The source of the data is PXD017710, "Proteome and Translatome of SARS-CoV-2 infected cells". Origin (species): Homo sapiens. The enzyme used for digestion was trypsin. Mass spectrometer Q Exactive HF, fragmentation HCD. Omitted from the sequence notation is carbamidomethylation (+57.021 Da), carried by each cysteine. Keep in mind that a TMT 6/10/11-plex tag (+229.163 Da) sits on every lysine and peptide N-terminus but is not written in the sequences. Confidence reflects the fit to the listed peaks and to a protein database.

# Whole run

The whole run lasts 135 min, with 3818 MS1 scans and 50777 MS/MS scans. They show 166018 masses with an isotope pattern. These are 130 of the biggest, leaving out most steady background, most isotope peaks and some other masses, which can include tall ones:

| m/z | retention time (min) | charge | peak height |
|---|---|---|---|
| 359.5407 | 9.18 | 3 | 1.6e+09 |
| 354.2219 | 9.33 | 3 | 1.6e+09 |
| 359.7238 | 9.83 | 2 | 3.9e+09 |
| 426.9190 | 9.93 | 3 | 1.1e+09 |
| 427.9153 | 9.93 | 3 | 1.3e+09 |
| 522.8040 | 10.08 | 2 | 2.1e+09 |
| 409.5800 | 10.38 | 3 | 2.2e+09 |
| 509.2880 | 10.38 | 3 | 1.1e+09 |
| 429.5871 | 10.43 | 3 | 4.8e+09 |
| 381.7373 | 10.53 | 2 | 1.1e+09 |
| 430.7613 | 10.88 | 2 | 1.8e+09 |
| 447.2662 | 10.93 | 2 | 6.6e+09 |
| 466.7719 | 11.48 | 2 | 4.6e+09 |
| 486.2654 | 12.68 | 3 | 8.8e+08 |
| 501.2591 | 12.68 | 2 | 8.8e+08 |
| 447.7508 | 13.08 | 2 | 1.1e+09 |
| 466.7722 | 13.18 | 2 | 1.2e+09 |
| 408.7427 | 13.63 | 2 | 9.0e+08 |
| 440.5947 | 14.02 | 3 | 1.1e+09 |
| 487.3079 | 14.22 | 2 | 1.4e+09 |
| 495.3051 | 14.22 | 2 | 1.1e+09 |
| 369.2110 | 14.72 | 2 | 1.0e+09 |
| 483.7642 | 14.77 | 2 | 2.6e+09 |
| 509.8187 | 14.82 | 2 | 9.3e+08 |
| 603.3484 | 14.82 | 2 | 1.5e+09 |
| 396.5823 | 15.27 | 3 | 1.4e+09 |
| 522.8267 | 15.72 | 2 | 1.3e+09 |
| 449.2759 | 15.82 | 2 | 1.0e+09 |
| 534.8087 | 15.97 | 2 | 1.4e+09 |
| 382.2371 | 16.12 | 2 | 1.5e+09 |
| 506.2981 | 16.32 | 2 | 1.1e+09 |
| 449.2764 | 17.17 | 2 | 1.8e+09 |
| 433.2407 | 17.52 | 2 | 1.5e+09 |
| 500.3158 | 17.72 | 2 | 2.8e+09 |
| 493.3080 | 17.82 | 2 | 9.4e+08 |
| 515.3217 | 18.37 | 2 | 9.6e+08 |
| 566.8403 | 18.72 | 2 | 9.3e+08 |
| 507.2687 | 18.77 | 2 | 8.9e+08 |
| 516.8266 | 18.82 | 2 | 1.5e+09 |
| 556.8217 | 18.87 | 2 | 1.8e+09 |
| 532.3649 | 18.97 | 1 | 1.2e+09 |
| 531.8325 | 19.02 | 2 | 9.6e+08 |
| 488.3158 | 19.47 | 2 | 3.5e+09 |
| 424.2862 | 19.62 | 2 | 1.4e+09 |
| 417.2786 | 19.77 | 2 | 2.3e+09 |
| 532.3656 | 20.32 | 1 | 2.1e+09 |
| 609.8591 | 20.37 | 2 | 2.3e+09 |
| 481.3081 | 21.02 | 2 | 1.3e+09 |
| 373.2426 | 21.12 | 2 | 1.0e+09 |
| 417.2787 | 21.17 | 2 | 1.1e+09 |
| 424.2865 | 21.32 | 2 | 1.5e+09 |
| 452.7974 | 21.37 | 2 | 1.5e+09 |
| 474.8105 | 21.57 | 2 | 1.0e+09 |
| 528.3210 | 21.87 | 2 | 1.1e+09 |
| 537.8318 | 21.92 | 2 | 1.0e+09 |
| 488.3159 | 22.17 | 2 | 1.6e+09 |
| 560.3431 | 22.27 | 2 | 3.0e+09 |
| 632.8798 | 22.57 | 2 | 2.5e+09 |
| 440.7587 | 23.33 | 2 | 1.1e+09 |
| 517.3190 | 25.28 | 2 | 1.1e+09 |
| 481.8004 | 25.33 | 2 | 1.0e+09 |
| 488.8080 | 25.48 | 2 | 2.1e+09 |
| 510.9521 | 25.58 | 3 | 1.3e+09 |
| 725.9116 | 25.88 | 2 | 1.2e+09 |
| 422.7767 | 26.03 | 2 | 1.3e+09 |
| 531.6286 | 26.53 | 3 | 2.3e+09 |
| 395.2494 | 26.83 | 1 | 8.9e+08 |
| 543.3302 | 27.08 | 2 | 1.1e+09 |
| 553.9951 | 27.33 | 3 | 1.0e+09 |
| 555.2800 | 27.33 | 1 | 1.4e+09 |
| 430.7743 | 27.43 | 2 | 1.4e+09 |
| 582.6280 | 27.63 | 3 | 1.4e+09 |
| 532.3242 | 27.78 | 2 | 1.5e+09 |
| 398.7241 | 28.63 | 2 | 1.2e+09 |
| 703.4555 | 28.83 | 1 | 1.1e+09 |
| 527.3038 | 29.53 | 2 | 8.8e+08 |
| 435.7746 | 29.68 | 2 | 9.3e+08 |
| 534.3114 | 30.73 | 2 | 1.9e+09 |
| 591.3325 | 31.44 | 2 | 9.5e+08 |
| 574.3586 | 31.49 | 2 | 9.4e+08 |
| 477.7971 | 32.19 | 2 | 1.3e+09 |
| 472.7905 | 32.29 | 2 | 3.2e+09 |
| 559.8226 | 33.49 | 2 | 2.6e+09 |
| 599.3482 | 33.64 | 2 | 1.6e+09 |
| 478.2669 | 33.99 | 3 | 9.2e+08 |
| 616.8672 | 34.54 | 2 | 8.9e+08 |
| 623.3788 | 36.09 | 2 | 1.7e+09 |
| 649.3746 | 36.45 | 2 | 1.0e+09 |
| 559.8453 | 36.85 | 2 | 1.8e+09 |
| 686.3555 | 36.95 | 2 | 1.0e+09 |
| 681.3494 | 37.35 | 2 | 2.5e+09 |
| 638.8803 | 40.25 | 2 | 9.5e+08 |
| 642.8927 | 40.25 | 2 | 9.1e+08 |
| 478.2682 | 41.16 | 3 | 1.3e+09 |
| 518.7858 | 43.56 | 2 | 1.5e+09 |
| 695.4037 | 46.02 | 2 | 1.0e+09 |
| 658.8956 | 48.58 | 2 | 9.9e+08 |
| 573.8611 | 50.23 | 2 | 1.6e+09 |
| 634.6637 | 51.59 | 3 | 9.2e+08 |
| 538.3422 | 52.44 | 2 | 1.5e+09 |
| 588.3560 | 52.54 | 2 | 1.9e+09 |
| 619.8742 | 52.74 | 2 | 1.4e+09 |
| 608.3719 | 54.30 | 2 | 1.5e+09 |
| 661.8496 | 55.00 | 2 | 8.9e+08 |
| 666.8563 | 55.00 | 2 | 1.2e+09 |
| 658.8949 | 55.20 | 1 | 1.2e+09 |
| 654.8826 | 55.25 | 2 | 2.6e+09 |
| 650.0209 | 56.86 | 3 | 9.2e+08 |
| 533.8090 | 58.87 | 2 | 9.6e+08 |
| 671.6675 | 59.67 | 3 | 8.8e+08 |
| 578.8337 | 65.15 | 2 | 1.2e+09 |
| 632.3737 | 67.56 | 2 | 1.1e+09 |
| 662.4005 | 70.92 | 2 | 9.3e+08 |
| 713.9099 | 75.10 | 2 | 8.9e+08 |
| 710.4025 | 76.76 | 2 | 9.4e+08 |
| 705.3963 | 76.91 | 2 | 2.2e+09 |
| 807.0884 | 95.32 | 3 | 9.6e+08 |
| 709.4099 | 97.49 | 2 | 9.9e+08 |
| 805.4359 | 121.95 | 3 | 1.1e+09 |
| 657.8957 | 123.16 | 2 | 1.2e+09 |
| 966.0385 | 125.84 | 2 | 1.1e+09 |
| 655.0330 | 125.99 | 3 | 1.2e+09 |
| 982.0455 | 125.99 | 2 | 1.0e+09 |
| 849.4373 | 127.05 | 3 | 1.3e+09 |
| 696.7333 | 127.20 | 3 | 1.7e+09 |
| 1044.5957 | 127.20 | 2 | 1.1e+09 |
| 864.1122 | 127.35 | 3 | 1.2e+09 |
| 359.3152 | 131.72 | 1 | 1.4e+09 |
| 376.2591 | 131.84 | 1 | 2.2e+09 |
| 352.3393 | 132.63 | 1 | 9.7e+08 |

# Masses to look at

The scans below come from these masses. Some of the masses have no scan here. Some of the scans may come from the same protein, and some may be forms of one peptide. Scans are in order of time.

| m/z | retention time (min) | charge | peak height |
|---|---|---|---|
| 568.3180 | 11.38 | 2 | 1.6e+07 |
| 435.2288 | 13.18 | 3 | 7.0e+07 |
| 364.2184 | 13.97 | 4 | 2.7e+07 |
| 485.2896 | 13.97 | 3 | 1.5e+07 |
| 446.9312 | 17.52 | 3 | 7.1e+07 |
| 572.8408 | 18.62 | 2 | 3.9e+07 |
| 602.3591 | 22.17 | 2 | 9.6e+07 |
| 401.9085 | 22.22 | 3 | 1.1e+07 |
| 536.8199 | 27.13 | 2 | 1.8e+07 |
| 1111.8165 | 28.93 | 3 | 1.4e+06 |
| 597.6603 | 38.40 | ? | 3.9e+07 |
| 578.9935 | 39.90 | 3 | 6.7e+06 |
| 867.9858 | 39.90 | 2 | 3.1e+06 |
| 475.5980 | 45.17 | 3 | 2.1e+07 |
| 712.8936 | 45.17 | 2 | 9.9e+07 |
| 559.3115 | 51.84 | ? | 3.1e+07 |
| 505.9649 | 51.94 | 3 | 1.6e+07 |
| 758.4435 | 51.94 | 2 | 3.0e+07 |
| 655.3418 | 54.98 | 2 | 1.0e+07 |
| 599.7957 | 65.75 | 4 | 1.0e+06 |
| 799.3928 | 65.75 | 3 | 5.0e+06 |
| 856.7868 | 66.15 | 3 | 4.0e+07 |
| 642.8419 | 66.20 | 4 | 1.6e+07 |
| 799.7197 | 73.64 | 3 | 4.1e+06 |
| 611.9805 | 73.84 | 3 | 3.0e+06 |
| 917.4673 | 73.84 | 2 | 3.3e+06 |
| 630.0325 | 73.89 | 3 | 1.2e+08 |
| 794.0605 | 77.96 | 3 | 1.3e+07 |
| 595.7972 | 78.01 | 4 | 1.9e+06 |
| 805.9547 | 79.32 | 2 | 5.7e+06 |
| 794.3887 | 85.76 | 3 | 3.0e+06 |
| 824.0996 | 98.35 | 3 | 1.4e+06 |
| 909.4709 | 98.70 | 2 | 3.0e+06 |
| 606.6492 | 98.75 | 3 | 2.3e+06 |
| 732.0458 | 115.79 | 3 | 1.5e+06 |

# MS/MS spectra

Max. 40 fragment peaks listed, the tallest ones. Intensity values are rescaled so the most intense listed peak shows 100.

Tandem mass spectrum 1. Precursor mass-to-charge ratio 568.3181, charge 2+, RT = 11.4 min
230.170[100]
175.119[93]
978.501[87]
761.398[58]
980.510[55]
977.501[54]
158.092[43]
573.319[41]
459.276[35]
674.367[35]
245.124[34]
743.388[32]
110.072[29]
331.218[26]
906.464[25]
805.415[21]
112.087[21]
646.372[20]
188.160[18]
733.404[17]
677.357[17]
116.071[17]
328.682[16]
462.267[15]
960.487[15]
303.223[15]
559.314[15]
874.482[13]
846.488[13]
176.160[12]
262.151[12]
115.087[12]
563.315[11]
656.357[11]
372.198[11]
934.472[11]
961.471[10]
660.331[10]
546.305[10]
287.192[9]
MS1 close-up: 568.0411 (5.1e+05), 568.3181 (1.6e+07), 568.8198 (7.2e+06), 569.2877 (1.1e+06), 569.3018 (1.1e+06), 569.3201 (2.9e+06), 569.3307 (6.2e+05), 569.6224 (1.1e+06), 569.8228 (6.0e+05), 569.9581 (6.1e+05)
Peak labels:
175.119,y1+ +R
262.151,y2+ +S
462.267,y4+ +SL
563.315,y5+ +T
677.357,y6+ +N
805.415,y7+ +Q
331.218,b1+ +T
459.276,b2+ +Q
573.319,b3+ +N
674.367,b4+ +T
761.398,b5+ +S
874.482,b6+ +L
158.092,y1-NH3+
245.124,y2-NH3+
660.331,y6-NH3+
656.357,b4-H2O+
743.388,b5-H2O+
303.223,a1+
646.372,a4+
733.404,a5+
846.488,a6+
559.314,prec-H2O++
112.087,Imm-R-NH3
230.170,whole tag
Rank 1: TQNTSLSR - 99%
From: Acyl-CoA dehydrogenase family member 11 (ACAD11, Q709F0)

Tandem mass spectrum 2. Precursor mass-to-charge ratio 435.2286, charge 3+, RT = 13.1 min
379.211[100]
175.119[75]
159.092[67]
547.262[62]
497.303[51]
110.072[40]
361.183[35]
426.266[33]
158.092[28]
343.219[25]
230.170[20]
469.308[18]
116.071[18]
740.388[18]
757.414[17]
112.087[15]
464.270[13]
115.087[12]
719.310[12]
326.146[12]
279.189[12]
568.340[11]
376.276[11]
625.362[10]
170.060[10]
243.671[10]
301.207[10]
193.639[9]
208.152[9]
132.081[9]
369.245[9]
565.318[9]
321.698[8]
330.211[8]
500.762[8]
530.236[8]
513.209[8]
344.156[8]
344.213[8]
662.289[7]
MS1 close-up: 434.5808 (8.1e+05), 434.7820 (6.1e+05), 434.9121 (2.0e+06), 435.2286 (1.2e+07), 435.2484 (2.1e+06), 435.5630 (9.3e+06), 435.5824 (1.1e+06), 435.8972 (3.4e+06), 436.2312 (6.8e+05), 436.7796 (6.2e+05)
Peak labels:
175.119,y1+ +R
361.183,y3+ +GE
547.262,y4+ +W
662.289,y5+ +D
719.310,y6+ +G
193.639,b1++ +R
321.698,b5++
757.414,b6+ +D
379.211,b6++
500.762,b8++ +WG
158.092,y1-NH3+
344.156,y3-NH3+
530.236,y4-NH3+
426.266,b2-NH3+
497.303,b3-NH3+
568.340,b4-NH3+
625.362,b5-NH3+
740.388,b6-NH3+
112.087,Imm-R-NH3
159.092,Imm-W
230.170,whole tag
Rank 1: RGAAGDWGER - 99%
From: Nucleolar and coiled-body phosphoprotein 1 (NOLC1, Q14978)

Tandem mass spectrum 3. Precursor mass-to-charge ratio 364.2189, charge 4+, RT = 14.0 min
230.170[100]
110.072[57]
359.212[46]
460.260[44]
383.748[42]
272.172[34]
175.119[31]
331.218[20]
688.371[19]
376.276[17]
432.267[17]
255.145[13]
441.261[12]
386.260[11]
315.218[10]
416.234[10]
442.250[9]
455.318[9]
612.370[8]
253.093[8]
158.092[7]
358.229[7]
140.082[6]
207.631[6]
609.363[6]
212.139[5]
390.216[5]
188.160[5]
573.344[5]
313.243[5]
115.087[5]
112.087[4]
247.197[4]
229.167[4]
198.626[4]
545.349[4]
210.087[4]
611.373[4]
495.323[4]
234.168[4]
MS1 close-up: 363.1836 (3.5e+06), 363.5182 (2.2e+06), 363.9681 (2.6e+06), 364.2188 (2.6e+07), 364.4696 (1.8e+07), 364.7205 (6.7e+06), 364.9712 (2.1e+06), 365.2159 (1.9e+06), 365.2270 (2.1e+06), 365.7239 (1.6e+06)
Peak labels:
175.119,y1+ +R
272.172,y2+ +P
315.218,y3++ +K
383.748,y4++ +H
441.261,y5++ +D
359.212,b1+ +E
460.260,b2+ +T
573.344,b3+ +L
688.371,b4+ +D
158.092,y1-NH3+
255.145,y2-NH3+
442.250,b2-H2O+
331.218,a1+
432.267,a2+
545.349,a3+
253.093,int. DH
455.318,int. KP
495.323,int. HK
110.072,Imm-H
112.087,Imm-R-NH3
230.170,whole tag
Rank 1: ETLDHKPR - 99%
From: Dolichyl-diphosphooligosaccharide--protein glycosyltransferase subunit STT3B (STT3B, Q8TCJ2)

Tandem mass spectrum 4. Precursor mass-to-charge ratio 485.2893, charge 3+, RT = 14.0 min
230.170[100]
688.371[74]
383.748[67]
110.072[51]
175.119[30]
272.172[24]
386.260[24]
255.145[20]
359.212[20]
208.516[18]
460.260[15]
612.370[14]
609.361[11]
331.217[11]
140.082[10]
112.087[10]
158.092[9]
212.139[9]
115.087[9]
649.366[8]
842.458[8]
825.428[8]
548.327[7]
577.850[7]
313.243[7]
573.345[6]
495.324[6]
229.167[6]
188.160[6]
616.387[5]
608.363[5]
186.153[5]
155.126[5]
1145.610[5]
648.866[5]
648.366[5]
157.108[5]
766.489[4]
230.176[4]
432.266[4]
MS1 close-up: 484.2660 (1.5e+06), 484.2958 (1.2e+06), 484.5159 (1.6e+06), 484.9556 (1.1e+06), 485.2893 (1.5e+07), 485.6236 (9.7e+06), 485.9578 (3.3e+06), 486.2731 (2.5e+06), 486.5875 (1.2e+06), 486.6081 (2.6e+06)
The same neutral mass as scan 3, at another charge and at about the same time. Recurring here: that scan's b1+, b2+, b3+, b4+, y1+, y2+ and y4++.
Peak labels:
175.119,y1+ +R
272.172,y2+ +P
766.489,y4+ +HK
383.748,y4++
548.327,y7++ +TLD
359.212,b1+ +E
460.260,b2+ +T
573.345,b3+ +L
688.371,b4+ +D
825.428,b5+ +H
157.108,y1-H2O+
158.092,y1-NH3+
255.145,y2-NH3+
331.217,a1+
432.266,a2+
495.324,int. HK
110.072,Imm-H
112.087,Imm-R-NH3
230.170,whole tag
Rank 1: ETLDHKPR - 99%
From: Dolichyl-diphosphooligosaccharide--protein glycosyltransferase subunit STT3B (STT3B, Q8TCJ2)

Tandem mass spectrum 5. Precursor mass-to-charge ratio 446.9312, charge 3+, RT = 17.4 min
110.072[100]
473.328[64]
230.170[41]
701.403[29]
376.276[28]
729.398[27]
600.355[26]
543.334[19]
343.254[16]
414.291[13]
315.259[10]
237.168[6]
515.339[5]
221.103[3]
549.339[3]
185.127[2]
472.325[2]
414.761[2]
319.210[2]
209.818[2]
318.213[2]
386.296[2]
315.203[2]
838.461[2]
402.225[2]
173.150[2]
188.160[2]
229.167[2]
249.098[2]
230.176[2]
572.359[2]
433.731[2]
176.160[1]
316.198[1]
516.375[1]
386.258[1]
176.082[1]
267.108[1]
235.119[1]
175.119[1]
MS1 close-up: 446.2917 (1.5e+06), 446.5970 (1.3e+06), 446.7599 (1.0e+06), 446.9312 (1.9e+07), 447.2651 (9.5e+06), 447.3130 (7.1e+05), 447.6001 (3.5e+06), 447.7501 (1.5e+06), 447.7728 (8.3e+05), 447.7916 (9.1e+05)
Peak labels:
376.276,y1+ +K
473.328,y2+ +P
237.168,y2++
343.254,b1+ +I
414.291,b2+ +A
543.334,b3+ +E
600.355,b4+ +G
729.398,b5+ +E
433.731,b6++ +H
315.259,a1+
386.296,a2+
515.339,a3+
572.359,a4+
701.403,a5+
235.119,int. HP
249.098,int. EH-H2O
267.108,int. EH
110.072,Imm-H
230.170,whole tag
Rank 1: IAEGEHPK - 99%
From: Dolichyl-diphosphooligosaccharide--protein glycosyltransferase subunit STT3B (STT3B, Q8TCJ2)

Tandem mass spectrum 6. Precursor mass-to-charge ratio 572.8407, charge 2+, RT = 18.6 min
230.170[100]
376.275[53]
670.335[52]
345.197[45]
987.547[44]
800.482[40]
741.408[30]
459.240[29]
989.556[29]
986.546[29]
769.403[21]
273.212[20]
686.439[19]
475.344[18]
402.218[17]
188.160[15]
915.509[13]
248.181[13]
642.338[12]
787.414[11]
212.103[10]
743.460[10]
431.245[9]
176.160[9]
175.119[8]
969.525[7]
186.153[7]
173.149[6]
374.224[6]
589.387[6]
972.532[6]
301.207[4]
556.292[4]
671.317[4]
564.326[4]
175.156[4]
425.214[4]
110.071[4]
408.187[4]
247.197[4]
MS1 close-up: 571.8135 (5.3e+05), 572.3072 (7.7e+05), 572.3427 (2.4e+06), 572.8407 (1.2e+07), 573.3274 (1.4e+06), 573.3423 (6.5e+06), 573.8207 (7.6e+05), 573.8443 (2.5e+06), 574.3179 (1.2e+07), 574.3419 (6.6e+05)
Peak labels:
376.275,y1+ +K
475.344,y2+ +V
589.387,y3+ +N
686.439,y4+ +P
743.460,y5+ +G
800.482,y6+ +G
345.197,b1+ +D
402.218,b2+ +G
459.240,b3+ +G
556.292,b4+ +P
670.335,b5+ +N
769.403,b6+ +V
374.224,a2+
431.245,a3+
642.338,a5+
741.408,a6+
564.326,prec-NH3++
212.103,int. PN
230.170,whole tag
Rank 1: DGGPNVK - 99%
From: SWI/SNF complex subunit SMARCC2 (SMARCC2, Q8TAQ2)

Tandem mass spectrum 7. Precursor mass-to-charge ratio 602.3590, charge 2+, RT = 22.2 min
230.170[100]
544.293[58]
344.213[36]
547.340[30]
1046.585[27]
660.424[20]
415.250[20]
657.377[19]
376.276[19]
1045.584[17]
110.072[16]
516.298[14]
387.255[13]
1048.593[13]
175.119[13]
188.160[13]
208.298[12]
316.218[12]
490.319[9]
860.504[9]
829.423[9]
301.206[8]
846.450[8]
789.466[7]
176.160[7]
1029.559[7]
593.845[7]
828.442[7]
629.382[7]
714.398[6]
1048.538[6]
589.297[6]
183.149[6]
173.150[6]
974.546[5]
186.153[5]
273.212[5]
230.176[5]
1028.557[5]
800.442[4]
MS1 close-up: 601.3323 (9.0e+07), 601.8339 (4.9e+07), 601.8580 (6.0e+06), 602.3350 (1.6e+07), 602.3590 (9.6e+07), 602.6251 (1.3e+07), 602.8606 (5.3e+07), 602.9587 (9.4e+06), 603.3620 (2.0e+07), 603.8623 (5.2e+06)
Peak labels:
376.276,y1+ +K
490.319,y2+ +N
547.340,y3+ +G
660.424,y4+ +I
789.466,y5+ +E
860.504,y6+ +A
344.213,b1+ +N
415.250,b2+ +A
544.293,b3+ +E
657.377,b4+ +I
714.398,b5+ +G
828.442,b6+ +N
316.218,a1+
387.255,a2+
516.298,a3+
629.382,a4+
800.442,a6+
593.845,prec-NH3++
230.170,whole tag
Rank 1: NAEIGNK - 99%
From: Dolichyl-diphosphooligosaccharide--protein glycosyltransferase subunit STT3B (STT3B, Q8TCJ2) (or a close relative)

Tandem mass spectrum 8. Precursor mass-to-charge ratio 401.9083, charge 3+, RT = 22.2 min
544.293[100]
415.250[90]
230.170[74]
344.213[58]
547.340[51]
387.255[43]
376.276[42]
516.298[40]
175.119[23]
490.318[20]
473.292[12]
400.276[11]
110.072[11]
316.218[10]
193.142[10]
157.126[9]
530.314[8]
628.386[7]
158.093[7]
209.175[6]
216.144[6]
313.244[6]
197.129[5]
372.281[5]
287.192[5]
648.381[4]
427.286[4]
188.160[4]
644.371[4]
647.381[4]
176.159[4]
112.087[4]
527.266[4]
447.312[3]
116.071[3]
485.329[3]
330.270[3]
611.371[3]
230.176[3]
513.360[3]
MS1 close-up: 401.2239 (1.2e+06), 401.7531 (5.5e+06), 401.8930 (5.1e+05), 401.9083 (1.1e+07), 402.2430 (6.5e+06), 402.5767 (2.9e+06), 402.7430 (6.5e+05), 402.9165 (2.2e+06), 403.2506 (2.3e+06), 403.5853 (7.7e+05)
Same neutral mass as scan 7, in a different charge state and at about the same time. The peaks in common include that scan's b1+, b2+, b3+, y1+, y2+ and y3+.
Peak labels:
376.276,y1+ +K
490.318,y2+ +N
547.340,y3+ +G
344.213,b1+ +N
415.250,b2+ +A
544.293,b3+ +E
473.292,y2-NH3+
530.314,y3-NH3+
527.266,b3-NH3+
316.218,a1+
387.255,a2+
516.298,a3+
230.170,whole tag
Rank 1: NAEIGNK - 99%
From: Dolichyl-diphosphooligosaccharide--protein glycosyltransferase subunit STT3B (STT3B, Q8TCJ2) (or a close relative)

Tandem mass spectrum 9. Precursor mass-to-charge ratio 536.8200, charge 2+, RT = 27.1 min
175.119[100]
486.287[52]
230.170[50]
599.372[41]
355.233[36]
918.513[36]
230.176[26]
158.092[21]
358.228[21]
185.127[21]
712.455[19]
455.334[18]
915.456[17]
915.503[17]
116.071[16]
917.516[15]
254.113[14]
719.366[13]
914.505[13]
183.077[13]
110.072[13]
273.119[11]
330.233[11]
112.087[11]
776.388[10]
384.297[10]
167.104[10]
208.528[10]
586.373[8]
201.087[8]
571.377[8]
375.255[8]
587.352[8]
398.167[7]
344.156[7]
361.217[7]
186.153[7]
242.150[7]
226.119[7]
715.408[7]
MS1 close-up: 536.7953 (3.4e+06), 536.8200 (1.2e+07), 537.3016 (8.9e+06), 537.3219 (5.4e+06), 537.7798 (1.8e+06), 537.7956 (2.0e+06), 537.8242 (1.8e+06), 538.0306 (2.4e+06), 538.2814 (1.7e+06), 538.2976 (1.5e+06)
Peak labels:
175.119,y1+ +R
587.352,y5+
715.408,y6+ +Q
358.228,b1+ +Q
486.287,b2+ +Q
599.372,b3+ +L
712.455,b4+ +L
158.092,y1-NH3+
273.119,y2-NH3+
344.156,y3-NH3+
330.233,a1+
571.377,a3+
185.127,int. LA
242.150,int. QL
355.233,int. QLL
112.087,Imm-R-NH3
230.170,whole tag
Rank 1: QQLLADR - 99%
From: SWI/SNF complex subunit SMARCC2 (SMARCC2, Q8TAQ2)

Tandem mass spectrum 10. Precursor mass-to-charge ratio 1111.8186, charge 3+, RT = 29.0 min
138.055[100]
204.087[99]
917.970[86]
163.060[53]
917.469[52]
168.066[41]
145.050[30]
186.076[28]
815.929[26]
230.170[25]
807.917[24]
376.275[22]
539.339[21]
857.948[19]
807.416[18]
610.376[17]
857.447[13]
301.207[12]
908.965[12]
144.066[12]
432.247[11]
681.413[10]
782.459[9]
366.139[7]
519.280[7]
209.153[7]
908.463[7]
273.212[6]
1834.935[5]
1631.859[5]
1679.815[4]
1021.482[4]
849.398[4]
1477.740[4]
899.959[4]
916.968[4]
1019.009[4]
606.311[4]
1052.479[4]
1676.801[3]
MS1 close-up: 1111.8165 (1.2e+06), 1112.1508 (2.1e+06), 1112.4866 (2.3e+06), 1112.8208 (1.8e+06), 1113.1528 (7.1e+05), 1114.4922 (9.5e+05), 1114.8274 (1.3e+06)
Peak labels:
376.275,y1+ +K
539.339,y2+ +Y
610.376,y3+ +A
681.413,y4+ +A
782.459,y5+ +T
301.207,b1+ +A
432.247,b2+ +M
519.280,b3+ +S
606.311,b4+ +S
849.398,b6+ +NE
1021.482,b8+ +TA
273.212,a1+
138.055,HexNAc fragment
144.066,HexNAc fragment
168.066,HexNAc-2H2O
186.076,HexNAc-H2O
204.087,HexNAc
366.139,HexHexNAc
815.929,Y0++
917.469,Y1++
1019.009,Y2++
230.170,whole tag
917.970,Y1++ 13C
Rank 1: AMSSN[+1702.5813]ETAAYK - 90%
From: Dolichyl-diphosphooligosaccharide--protein glycosyltransferase subunit STT3B (STT3B, Q8TCJ2)

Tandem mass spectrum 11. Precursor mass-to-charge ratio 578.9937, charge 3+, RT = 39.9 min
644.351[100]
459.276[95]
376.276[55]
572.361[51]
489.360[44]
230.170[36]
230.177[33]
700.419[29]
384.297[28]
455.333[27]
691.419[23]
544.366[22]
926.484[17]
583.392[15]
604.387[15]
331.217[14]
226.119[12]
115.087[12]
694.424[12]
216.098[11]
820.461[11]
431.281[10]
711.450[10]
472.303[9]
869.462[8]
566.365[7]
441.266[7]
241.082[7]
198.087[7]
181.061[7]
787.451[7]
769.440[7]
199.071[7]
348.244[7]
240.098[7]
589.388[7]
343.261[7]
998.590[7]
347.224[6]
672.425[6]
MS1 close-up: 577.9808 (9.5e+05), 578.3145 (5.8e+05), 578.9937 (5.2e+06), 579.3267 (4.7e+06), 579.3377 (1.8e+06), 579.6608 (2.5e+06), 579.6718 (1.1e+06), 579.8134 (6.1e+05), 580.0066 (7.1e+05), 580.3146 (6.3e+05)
Peak labels:
376.276,y1+ +K
489.360,y2+ +L
604.387,y3+ +D
691.419,y4+ +S
820.461,y5+ +E
331.217,b1+ +T
459.276,b2+ +Q
572.361,b3+ +I
700.419,b4+ +Q
787.451,b5+ +S
441.266,b2-H2O+
769.440,b5-H2O+
431.281,a2+
544.366,a3+
672.425,a4+
198.087,int. QS-H2O
216.098,int. QS
230.170,whole tag
Rank 1: TQIQSQESDLK - 99%
From: Epidermal growth factor receptor substrate 15-like 1 (EPS15L1, Q9UBC2)

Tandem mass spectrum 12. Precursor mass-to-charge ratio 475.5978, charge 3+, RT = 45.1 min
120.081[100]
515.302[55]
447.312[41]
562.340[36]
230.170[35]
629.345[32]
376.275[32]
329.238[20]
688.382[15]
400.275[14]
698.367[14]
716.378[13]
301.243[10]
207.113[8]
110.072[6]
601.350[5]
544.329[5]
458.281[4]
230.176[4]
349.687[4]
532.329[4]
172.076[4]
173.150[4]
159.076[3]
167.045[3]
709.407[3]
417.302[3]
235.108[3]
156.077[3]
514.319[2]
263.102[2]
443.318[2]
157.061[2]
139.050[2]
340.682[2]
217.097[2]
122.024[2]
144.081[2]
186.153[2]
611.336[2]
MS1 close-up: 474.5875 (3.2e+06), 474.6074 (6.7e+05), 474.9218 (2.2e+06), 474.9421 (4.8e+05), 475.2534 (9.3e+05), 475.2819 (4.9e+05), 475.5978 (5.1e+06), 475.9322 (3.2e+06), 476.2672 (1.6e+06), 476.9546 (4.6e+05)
Peak labels:
376.275,y1+ +K
447.312,y2+ +A
562.340,y3+ +D
709.407,y4+ +F
329.238,b1+ +V
400.275,b2+ +A
515.302,b3+ +D
629.345,b4+ +N
716.378,b5+ +S
544.329,y3-H2O+
611.336,b4-H2O+
698.367,b5-H2O+
301.243,a1+
601.350,a4+
688.382,a5+
207.113,int. SF-CO
217.097,int. SF-H2O
235.108,int. SF
263.102,int. FD
120.081,Imm-F
230.170,whole tag
Rank 1: VADNSFDAK - 99%
From: Nucleolar and coiled-body phosphoprotein 1 (NOLC1, Q14978)

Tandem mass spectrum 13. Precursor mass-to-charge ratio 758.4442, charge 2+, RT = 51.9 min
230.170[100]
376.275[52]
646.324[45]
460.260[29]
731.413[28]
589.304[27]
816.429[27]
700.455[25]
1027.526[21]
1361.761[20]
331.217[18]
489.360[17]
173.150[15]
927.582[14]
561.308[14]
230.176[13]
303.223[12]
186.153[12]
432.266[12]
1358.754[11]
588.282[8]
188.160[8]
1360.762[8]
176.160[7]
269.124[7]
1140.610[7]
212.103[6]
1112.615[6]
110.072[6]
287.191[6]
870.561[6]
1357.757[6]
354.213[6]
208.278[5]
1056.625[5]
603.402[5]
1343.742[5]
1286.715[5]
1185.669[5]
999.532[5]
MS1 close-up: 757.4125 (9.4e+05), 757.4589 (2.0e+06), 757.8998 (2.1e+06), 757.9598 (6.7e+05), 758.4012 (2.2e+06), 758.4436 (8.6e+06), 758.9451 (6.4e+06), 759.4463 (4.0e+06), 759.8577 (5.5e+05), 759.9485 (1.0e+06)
Peak labels:
376.275,y1+ +K
489.360,y2+ +I
603.402,y3+ +N
700.455,y4+ +P
870.561,y6+ +LG
927.582,y7+ +G
1056.625,y8+ +E
1185.669,y9+ +E
331.217,b1+ +T
460.260,b2+ +E
589.304,b3+ +E
646.324,b4+ +G
816.429,b6+ +LG
1027.526,b8+ +PN
1140.610,b9+ +I
303.223,a1+
432.266,a2+
561.308,a3+
999.532,a8+
1112.615,a9+
212.103,int. PN
269.124,int. GPN
230.170,whole tag
Rank 1: TEEGLGPNIK - 99%
From: Dolichyl-diphosphooligosaccharide--protein glycosyltransferase subunit STT3B (STT3B, Q8TCJ2)

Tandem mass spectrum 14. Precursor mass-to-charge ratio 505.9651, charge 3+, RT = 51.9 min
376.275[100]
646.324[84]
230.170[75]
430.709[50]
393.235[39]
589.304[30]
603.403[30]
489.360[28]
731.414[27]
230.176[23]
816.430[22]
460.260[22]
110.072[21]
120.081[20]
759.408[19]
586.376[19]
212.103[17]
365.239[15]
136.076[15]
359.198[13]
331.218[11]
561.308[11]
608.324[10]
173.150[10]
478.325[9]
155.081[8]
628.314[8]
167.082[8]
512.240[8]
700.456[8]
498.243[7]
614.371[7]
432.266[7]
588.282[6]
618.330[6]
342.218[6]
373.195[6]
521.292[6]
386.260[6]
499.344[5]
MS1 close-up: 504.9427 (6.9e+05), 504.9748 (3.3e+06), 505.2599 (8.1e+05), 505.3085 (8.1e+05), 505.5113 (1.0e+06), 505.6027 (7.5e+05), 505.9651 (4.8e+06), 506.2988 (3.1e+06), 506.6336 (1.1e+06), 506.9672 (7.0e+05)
The same neutral mass as scan 13, in a different charge state and at about the same time. Recurring here: that scan's b2+, b3+, b4+, b6+, y1+, y2+, y3+ and y4+.
Peak labels:
376.275,y1+ +K
489.360,y2+ +I
603.403,y3+ +N
700.456,y4+ +P
331.218,b1+ +T
460.260,b2+ +E
589.304,b3+ +E
646.324,b4+ +G
759.408,b5+ +L
816.430,b6+ +G
586.376,y3-NH3+
342.218,y4-NH3++
628.314,b4-H2O+
432.266,a2+
561.308,a3+
618.330,a4+
731.414,a5+
155.081,int. GP
212.103,int. PN
230.170,whole tag
Rank 1: TEEGLGPNIK - 99%
From: Dolichyl-diphosphooligosaccharide--protein glycosyltransferase subunit STT3B (STT3B, Q8TCJ2)

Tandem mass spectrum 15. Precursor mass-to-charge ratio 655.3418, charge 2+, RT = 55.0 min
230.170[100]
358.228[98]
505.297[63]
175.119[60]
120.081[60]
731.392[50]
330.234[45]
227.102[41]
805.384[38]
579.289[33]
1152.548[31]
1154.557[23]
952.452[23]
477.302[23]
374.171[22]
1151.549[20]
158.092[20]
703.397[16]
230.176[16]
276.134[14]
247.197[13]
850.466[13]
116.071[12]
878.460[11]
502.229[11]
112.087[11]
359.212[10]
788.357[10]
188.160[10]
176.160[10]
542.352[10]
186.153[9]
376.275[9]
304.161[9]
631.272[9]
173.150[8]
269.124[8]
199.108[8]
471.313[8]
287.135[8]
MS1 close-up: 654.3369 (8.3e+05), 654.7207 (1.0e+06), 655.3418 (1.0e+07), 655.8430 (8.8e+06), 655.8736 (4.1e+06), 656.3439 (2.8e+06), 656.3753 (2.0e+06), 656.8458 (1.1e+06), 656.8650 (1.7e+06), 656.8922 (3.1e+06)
Peak labels:
175.119,y1+ +R
304.161,y2+ +E
579.289,y4+ +FQ
805.384,y6+ +PE
952.452,y7+ +F
358.228,b1+ +Q
505.297,b2+ +F
731.392,b4+ +PE
878.460,b5+ +F
158.092,y1-NH3+
287.135,y2-NH3+
788.357,y6-NH3+
330.234,a1+
477.302,a2+
703.397,a4+
850.466,a5+
199.108,int. PE-CO
227.102,int. PE
276.134,int. FQ
374.171,int. FPE
502.229,int. PEFQ
631.272,int. PEFQE
112.087,Imm-R-NH3
120.081,Imm-F
230.170,whole tag
Rank 1: QFPEFQER - 99%
From: Nucleolar protein 4-like (NOL4L, Q96MY1)

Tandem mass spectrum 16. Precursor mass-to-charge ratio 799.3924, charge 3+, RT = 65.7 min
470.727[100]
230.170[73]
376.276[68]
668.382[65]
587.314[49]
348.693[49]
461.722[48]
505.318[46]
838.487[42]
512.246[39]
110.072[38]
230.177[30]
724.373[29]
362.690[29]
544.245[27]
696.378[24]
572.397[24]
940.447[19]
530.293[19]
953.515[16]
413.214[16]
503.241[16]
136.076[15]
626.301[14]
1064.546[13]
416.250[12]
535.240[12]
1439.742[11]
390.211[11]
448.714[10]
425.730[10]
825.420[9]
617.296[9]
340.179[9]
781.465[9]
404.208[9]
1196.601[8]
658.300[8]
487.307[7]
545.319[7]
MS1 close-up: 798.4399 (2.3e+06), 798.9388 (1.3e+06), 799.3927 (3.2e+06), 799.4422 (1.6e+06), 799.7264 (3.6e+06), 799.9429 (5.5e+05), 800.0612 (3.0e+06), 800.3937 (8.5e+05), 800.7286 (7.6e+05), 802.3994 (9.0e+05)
Peak labels:
376.276,y1+ +K
505.318,y2+ +E
668.382,y3+ +Y
781.465,y4+ +L
838.487,y5+ +G
953.515,y6+ +D
1196.601,y8+ +DQ
416.250,b1+ +W
530.293,b2+ +N
587.314,b3+ +G
724.373,b4+ +H
362.690,b4++
825.420,b5+ +T
413.214,b5++
940.447,b6+ +D
470.727,b6++
544.245,b7++ +M[+15.9949]
658.300,b9++ +ID
487.307,y2-H2O+
1064.546,y7-NH3+
404.208,b5-H2O++
461.722,b6-H2O++
535.240,b7-H2O++
696.378,a4+
110.072,Imm-H
136.076,Imm-Y
230.170,whole tag
Rank 1: WNGHTDM[+15.9949]IDQDGLYEK - 99%
From: Prenylcysteine oxidase 1 (PCYOX1, Q9UHG3)

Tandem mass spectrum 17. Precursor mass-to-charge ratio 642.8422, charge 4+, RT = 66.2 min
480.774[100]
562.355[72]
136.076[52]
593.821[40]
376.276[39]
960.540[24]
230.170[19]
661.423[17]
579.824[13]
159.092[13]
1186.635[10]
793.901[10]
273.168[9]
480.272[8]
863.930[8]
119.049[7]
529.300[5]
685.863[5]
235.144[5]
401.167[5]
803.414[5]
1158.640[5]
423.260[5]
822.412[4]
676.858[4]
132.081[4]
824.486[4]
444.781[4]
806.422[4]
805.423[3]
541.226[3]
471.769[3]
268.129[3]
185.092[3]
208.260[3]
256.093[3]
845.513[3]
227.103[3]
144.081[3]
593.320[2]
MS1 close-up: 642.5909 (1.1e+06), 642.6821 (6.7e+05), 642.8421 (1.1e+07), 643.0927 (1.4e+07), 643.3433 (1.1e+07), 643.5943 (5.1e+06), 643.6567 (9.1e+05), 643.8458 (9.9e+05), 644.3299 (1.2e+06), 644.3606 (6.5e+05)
Peak labels:
376.276,y1+ +K
562.355,y2+ +W
661.423,y3+ +V
824.486,y4+ +Y
845.513,b3+ +EKE
423.260,b3++
960.540,b4+ +D
480.774,b4++
529.300,b5++ +P
1186.635,b6+ +E
593.821,b6++
685.863,b8++ +PS
793.901,b10++ +TD
822.412,b11++ +G
273.168,y2-NH3++
471.769,b4-H2O++
676.858,b8-H2O++
863.930,b12-H2O++
1158.640,a6+
185.092,int. PS
227.103,int. PE
401.167,int. PSTD
136.076,Imm-Y
159.092,Imm-W
230.170,whole tag
Rank 1: EKEDPEPSTDGTYVWK - 99%
From: Prenylcysteine oxidase 1 (PCYOX1, Q9UHG3)

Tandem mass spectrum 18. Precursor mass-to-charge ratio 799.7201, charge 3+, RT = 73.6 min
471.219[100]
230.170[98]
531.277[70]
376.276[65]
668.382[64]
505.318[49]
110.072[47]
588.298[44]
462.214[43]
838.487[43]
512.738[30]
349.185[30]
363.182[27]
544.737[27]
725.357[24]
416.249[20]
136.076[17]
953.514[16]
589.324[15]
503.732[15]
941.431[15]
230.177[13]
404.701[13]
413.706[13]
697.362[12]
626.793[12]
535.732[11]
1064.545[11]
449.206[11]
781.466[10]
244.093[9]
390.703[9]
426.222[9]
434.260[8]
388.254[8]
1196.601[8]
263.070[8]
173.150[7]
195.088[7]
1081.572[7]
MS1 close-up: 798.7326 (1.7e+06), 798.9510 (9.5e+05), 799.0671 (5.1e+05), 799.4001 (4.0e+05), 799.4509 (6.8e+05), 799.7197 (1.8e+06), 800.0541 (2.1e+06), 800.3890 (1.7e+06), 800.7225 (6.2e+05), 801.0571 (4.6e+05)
Against scan 16, the neutral mass is about 0.98 Da heavier. Shared peaks include scan 16's b1+, y1+, y2+, y3+, y4+, y5+, y6+ and y8+. Shifted by that mass, divided by the ion's charge: that scan's b2+ to 531.277, b3+ to 588.298, b4+ to 725.357, b4++ to 363.182, b5++ to 413.706.
Peak labels:
376.276,y1+ +K
505.318,y2+ +E
668.382,y3+ +Y
781.466,y4+ +L
838.487,y5+ +G
953.514,y6+ +D
1081.572,y7+ +Q
1196.601,y8+ +D
416.249,b1+ +W
531.277,b2+ +N[+0.9840]
588.298,b3+ +G
725.357,b4+ +H
363.182,b4++
413.706,b5++ +T
941.431,b6+ +D
471.219,b6++
544.737,b7++ +M[+15.9949]
1064.545,y7-NH3+
404.701,b5-H2O++
462.214,b6-H2O++
535.732,b7-H2O++
388.254,a1+
697.362,a4+
195.088,int. GH
244.093,int. DQ
263.070,int. DM[+15.9949]
449.206,int. DGLY
110.072,Imm-H
136.076,Imm-Y
230.170,whole tag
Rank 1: WN[+0.9840]GHTDM[+15.9949]IDQDGLYEK - 99%
From: Prenylcysteine oxidase 1 (PCYOX1, Q9UHG3)

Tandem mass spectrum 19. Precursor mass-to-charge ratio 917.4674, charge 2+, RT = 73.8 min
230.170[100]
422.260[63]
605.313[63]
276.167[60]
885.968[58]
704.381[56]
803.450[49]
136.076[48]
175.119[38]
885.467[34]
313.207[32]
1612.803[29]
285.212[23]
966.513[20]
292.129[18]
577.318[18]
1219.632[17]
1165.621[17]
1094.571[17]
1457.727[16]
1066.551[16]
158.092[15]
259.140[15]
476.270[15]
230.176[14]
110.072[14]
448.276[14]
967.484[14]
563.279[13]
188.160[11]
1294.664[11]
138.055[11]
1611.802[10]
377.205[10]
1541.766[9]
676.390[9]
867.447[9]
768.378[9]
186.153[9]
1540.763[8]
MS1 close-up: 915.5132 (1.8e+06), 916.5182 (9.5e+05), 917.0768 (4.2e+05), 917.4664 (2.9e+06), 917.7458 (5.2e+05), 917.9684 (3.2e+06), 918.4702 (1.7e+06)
Peak labels:
175.119,y1+ +R
276.167,y2+ +T
563.279,y5+ +GTE
967.484,y8+ +YQI
1066.551,y9+ +V
1165.621,y10+ +V
1294.664,y11+ +E
1457.727,y12+ +Y
377.205,b1+ +M[+15.9949]
768.378,b4+ +YEV
867.447,b5+ +V
158.092,y1-NH3+
259.140,y2-NH3+
476.270,b2-CH4SO+
605.313,b3-CH4SO+
704.381,b4-CH4SO+
803.450,b5-CH4SO+
966.513,b6-CH4SO+
1094.571,b7-CH4SO+
1540.763,b11-H2O+
885.467,prec-CH4SO++
136.076,Imm-Y
230.170,whole tag
885.968,prec-CH4SO++ 13C
1541.766,b11-H2O+ 13C
Rank 1: M[+15.9949]YEVVYQIGTETR - 99%
From: Prenylcysteine oxidase 1 (PCYOX1, Q9UHG3)

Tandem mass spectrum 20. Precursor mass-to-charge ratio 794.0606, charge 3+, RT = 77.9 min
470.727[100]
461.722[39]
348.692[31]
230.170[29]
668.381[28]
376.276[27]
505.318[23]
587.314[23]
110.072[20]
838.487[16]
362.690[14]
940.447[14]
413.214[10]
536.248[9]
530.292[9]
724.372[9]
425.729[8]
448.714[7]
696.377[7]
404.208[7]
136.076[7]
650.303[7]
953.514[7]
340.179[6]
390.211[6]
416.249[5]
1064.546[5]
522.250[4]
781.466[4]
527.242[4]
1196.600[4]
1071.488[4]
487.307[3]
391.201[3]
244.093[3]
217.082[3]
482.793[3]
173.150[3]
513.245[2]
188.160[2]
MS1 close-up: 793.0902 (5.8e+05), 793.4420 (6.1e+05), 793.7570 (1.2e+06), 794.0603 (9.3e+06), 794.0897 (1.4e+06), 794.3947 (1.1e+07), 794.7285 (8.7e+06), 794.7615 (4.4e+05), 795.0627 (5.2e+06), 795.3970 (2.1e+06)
Relative to scan 16, this peptide measures about 16.00 Da lighter. The peaks in common include scan 16's b6++, y1+, y2+, y3+, y4+, y5+, y6+ and y8+. Moved by the same mass, divided by the ion's charge: scan 16's b7++ to 536.248, b9++ to 650.303.
Peak labels:
376.276,y1+ +K
505.318,y2+ +E
668.381,y3+ +Y
781.466,y4+ +L
838.487,y5+ +G
953.514,y6+ +D
1196.600,y8+ +DQ
416.249,b1+ +W
530.292,b2+ +N
587.314,b3+ +G
724.372,b4+ +H
362.690,b4++
413.214,b5++ +T
940.447,b6+ +D
470.727,b6++
1071.488,b7+ +M
536.248,b7++
650.303,b9++ +ID
487.307,y2-H2O+
1064.546,y7-NH3+
404.208,b5-H2O++
461.722,b6-H2O++
527.242,b7-H2O++
696.377,a4+
217.082,int. TD
244.093,int. DQ
110.072,Imm-H
136.076,Imm-Y
230.170,whole tag
Rank 1: WNGHTDMIDQDGLYEK - 99%
From: Prenylcysteine oxidase 1 (PCYOX1, Q9UHG3)

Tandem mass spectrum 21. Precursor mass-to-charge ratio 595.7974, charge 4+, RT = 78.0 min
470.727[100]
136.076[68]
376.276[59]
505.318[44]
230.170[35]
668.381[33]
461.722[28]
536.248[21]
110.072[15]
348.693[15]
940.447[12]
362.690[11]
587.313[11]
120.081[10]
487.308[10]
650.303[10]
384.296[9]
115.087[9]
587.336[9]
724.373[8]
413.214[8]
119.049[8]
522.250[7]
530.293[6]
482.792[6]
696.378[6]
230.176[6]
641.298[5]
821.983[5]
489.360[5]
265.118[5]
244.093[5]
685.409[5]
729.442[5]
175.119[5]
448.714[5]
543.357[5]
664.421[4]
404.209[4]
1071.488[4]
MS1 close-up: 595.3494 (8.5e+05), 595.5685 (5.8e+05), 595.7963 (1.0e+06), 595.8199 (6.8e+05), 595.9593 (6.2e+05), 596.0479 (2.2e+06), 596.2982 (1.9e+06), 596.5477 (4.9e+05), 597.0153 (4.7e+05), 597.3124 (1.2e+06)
Same neutral mass as scan 20, at another charge and at about the same time. The peaks in common include scan 20's b6+, b6++, b7+, b7++, b9++, y1+, y2+ and y3+.
Peak labels:
376.276,y1+ +K
505.318,y2+ +E
668.381,y3+ +Y
530.293,b2+ +WN
587.313,b3+ +G
724.373,b4+ +H
362.690,b4++
413.214,b5++ +T
940.447,b6+ +D
470.727,b6++
1071.488,b7+ +M
536.248,b7++
650.303,b9++ +ID
487.308,y2-H2O+
404.209,b5-H2O++
461.722,b6-H2O++
641.298,b9-H2O++
696.378,a4+
244.093,int. DQ
110.072,Imm-H
136.076,Imm-Y
230.170,whole tag
Rank 1: WNGHTDMIDQDGLYEK - 99%
From: Prenylcysteine oxidase 1 (PCYOX1, Q9UHG3)

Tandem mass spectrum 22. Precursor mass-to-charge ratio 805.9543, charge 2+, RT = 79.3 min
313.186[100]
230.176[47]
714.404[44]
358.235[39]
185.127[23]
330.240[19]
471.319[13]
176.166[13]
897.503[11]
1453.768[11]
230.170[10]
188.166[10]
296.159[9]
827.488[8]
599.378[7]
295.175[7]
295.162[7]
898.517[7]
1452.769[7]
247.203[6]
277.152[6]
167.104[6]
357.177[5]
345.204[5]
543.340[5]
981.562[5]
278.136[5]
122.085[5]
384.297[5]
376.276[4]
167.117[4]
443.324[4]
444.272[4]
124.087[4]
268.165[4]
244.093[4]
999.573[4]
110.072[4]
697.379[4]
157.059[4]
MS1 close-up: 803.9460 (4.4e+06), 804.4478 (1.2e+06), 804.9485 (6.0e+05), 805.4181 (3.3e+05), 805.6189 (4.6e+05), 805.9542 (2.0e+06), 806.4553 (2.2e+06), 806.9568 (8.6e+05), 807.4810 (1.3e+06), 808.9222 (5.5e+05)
Peak labels: no ion series assigned
Rank 1: not identified

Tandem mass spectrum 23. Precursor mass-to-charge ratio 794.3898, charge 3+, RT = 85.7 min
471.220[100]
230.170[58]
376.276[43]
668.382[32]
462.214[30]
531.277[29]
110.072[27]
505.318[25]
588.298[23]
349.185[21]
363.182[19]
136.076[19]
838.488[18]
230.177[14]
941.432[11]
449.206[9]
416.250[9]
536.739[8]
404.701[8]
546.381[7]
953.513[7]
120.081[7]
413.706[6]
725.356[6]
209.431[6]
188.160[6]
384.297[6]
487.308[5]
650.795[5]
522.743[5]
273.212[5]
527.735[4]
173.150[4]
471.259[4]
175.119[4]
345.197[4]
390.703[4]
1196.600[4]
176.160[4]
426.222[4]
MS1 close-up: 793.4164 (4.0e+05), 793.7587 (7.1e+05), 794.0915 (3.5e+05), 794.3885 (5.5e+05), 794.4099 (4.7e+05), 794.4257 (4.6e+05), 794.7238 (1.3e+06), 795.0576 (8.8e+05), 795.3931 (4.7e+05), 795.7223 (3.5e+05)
Compared with scan 21, the neutral mass is about 0.99 Da heavier. Shared peaks include scan 21's y1+, y2+ and y3+. Moved by the same mass, divided by the ion's charge: scan 21's b2+ to 531.277, b3+ to 588.298, b4+ to 725.356, b4++ to 363.182, b5++ to 413.706.
Peak labels:
376.276,y1+ +K
505.318,y2+ +E
668.382,y3+ +Y
838.488,y5+ +GL
953.513,y6+ +D
1196.600,y8+ +DQ
416.250,b1+ +W
531.277,b2+ +N[+0.9840]
588.298,b3+ +G
725.356,b4+ +H
363.182,b4++
413.706,b5++ +T
941.432,b6+ +D
471.220,b6++
536.739,b7++ +M
650.795,b9++ +ID
487.308,y2-H2O+
404.701,b5-H2O++
462.214,b6-H2O++
527.735,b7-H2O++
449.206,int. DGLY
110.072,Imm-H
136.076,Imm-Y
230.170,whole tag
Rank 1: WN[+0.9840]GHTDMIDQDGLYEK - 99%
From: Prenylcysteine oxidase 1 (PCYOX1, Q9UHG3)

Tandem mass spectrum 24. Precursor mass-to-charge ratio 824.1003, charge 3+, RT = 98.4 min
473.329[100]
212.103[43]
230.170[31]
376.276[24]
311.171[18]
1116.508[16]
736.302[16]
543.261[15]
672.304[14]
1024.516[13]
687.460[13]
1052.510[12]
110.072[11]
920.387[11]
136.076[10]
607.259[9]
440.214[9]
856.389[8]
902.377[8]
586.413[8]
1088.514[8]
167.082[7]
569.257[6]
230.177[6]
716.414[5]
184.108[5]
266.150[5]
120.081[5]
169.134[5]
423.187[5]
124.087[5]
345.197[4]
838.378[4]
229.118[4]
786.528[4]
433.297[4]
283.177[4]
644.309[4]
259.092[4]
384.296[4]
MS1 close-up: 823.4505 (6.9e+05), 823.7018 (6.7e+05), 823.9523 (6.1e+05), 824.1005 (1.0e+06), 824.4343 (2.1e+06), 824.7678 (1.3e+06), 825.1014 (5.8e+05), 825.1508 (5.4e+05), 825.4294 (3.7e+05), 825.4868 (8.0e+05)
Peak labels:
376.276,y1+ +K
473.329,y2+ +P
586.413,y3+ +L
687.460,y4+ +T
786.528,y5+ +V
345.197,b1+ +D
607.259,b3+ +M[+15.9949]D
736.302,b4+ +E
920.387,b6+ +PS
1116.508,b8+ +PV
543.261,b3-CH4SO+
672.304,b4-CH4SO+
856.389,b6-CH4SO+
902.377,b6-H2O+
1052.510,b8-CH4SO+
1088.514,a8+
184.108,int. PN-CO
212.103,int. PN
229.118,int. VE
259.092,int. EE
311.171,int. VPN
440.214,int. PNVE
569.257,int. PNVEE
230.170,whole tag
Rank 1: DM[+15.9949]DEPSPVPNVEEVTLPK - 99%
From: SWI/SNF complex subunit SMARCC2 (SMARCC2, Q8TAQ2)

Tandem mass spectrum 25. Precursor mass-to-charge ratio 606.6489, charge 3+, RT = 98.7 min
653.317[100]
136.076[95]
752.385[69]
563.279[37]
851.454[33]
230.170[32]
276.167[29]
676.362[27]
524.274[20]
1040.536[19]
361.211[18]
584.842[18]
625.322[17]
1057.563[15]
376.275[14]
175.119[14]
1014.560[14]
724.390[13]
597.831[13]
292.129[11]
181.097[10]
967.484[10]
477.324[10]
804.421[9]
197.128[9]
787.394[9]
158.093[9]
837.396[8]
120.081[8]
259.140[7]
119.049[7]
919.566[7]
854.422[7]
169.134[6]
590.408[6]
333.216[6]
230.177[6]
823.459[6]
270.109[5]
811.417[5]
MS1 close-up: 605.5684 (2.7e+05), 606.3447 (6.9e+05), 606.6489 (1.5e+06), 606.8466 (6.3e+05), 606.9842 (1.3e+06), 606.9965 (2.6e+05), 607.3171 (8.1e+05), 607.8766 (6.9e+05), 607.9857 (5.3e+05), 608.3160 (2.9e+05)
Compared with scan 19, this peptide measures about 16.00 Da lighter. Shared peaks include scan 19's y1+, y2+, y5+ and y8+. Shifted by that mass: that scan's b1+ to 361.211, b4+ to 752.385, b5+ to 851.454.
Peak labels:
175.119,y1+ +R
276.167,y2+ +T
563.279,y5+ +GTE
676.362,y6+ +I
804.421,y7+ +Q
967.484,y8+ +Y
361.211,b1+ +M
524.274,b2+ +Y
653.317,b3+ +E
752.385,b4+ +V
851.454,b5+ +V
158.093,y1-NH3+
259.140,y2-NH3+
787.394,y7-NH3+
333.216,a1+
625.322,a3+
724.390,a4+
823.459,a5+
292.129,int. YQ
136.076,Imm-Y
230.170,whole tag
Rank 1: MYEVVYQIGTETR - 99%
From: Prenylcysteine oxidase 1 (PCYOX1, Q9UHG3)

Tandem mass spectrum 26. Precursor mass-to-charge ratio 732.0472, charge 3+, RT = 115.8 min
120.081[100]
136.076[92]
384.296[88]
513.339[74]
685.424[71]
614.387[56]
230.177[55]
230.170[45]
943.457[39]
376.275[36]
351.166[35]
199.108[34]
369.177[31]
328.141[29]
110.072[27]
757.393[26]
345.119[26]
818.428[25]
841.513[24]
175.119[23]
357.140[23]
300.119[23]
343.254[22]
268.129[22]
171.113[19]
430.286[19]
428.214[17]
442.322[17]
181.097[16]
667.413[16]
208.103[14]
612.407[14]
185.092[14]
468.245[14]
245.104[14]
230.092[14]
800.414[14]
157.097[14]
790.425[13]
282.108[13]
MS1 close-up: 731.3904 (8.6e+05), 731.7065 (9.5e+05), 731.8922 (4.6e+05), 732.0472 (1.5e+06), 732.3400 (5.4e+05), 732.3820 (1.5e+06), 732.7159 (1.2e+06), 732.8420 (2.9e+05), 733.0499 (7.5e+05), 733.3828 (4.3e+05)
Peak labels:
175.119,y1+ +R
343.254,b1+ +L
442.322,b2+ +V
818.428,b5+ +CES
800.414,b5-H2O+
230.170,whole tag
Rank 1: LVCESLINSDTLEWER isolated at M+1 - 30%; LSPDDADFVDVLHTYTR isolated at M+1 - 10%
From: Mediator of RNA polymerase II transcription subunit 23 (MED23, Q9ULK4), if the peptide is right

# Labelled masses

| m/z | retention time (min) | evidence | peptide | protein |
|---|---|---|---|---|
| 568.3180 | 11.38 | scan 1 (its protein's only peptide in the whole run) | TQNTSLSR | ACAD11 (rests on one peptide) |
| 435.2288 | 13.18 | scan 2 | RGAAGDWGER | NOLC1 |
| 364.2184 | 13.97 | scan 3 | ETLDHKPR | STT3B |
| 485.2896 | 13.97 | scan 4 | ETLDHKPR | STT3B |
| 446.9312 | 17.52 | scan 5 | IAEGEHPK | STT3B |
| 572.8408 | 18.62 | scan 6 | DGGPNVK | SMARCC2 |
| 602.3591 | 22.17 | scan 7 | NAEIGNK | STT3B (or a close relative) |
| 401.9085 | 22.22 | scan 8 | NAEIGNK | STT3B (or a close relative) |
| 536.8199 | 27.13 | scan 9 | QQLLADR | SMARCC2 |
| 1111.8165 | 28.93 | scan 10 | AMSSN[+1702.5813]ETAAYK | STT3B |
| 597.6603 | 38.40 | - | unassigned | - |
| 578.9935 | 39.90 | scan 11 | TQIQSQESDLK | EPS15L1 |
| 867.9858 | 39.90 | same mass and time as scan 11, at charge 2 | TQIQSQESDLK | EPS15L1 |
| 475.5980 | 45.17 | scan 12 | VADNSFDAK | NOLC1 |
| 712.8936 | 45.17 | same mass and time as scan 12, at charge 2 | VADNSFDAK | NOLC1 |
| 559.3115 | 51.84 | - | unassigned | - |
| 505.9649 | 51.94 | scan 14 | TEEGLGPNIK | STT3B |
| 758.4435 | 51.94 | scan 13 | TEEGLGPNIK | STT3B |
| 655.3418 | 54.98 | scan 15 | QFPEFQER | NOL4L |
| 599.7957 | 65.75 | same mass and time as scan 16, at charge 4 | WNGHTDM[+15.9949]IDQDGLYEK | PCYOX1 |
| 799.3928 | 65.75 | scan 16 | WNGHTDM[+15.9949]IDQDGLYEK | PCYOX1 |
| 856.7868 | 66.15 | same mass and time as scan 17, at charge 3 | EKEDPEPSTDGTYVWK | PCYOX1 |
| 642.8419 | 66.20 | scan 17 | EKEDPEPSTDGTYVWK | PCYOX1 |
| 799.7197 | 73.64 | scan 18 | WN[+0.9840]GHTDM[+15.9949]IDQDGLYEK | PCYOX1 |
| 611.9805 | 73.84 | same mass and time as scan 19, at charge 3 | M[+15.9949]YEVVYQIGTETR | PCYOX1 |
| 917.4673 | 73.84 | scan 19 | M[+15.9949]YEVVYQIGTETR | PCYOX1 |
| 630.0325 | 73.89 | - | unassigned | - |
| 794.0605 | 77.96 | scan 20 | WNGHTDMIDQDGLYEK | PCYOX1 |
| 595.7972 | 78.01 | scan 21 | WNGHTDMIDQDGLYEK | PCYOX1 |
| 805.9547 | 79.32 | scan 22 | unassigned | - |
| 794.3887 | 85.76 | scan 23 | WN[+0.9840]GHTDMIDQDGLYEK | PCYOX1 |
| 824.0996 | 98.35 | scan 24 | DM[+15.9949]DEPSPVPNVEEVTLPK | SMARCC2 |
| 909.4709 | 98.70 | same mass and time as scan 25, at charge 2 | MYEVVYQIGTETR | PCYOX1 |
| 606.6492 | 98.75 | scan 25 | MYEVVYQIGTETR | PCYOX1 |
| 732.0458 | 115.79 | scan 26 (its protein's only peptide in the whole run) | LVCESLINSDTLEWER isolated at M+1 (only a guess) | MED23, if the peptide is right (rests on one peptide) |

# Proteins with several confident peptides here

- Scans 2 and 12: 2 peptides of Nucleolar and coiled-body phosphoprotein 1 (NOLC1, Q14978). These scans cover residues 639-657 of its 699 residues.
- Scans 3, 4, 5, 7, 8, 10, 13 and 14: 5 peptides of Dolichyl-diphosphooligosaccharide--protein glycosyltransferase subunit STT3B (STT3B, Q8TCJ2). These scans cover residues 527-536, 637-647, 681-688, 743-749 and 779-786 of its 826 residues. 1 of the peptides could also come from a close relative.
- Scans 6, 9 and 24: 3 peptides of SWI/SNF complex subunit SMARCC2 (SMARCC2, Q8TAQ2). These scans cover residues 7-13, 342-359 and 925-931 of its 1214 residues.
- Scans 16, 17, 18, 19, 20, 21, 23 and 25: 3 peptides of Prenylcysteine oxidase 1 (PCYOX1, Q9UHG3). These scans cover residues 292-304, 391-406 and 485-500 of its 505 residues.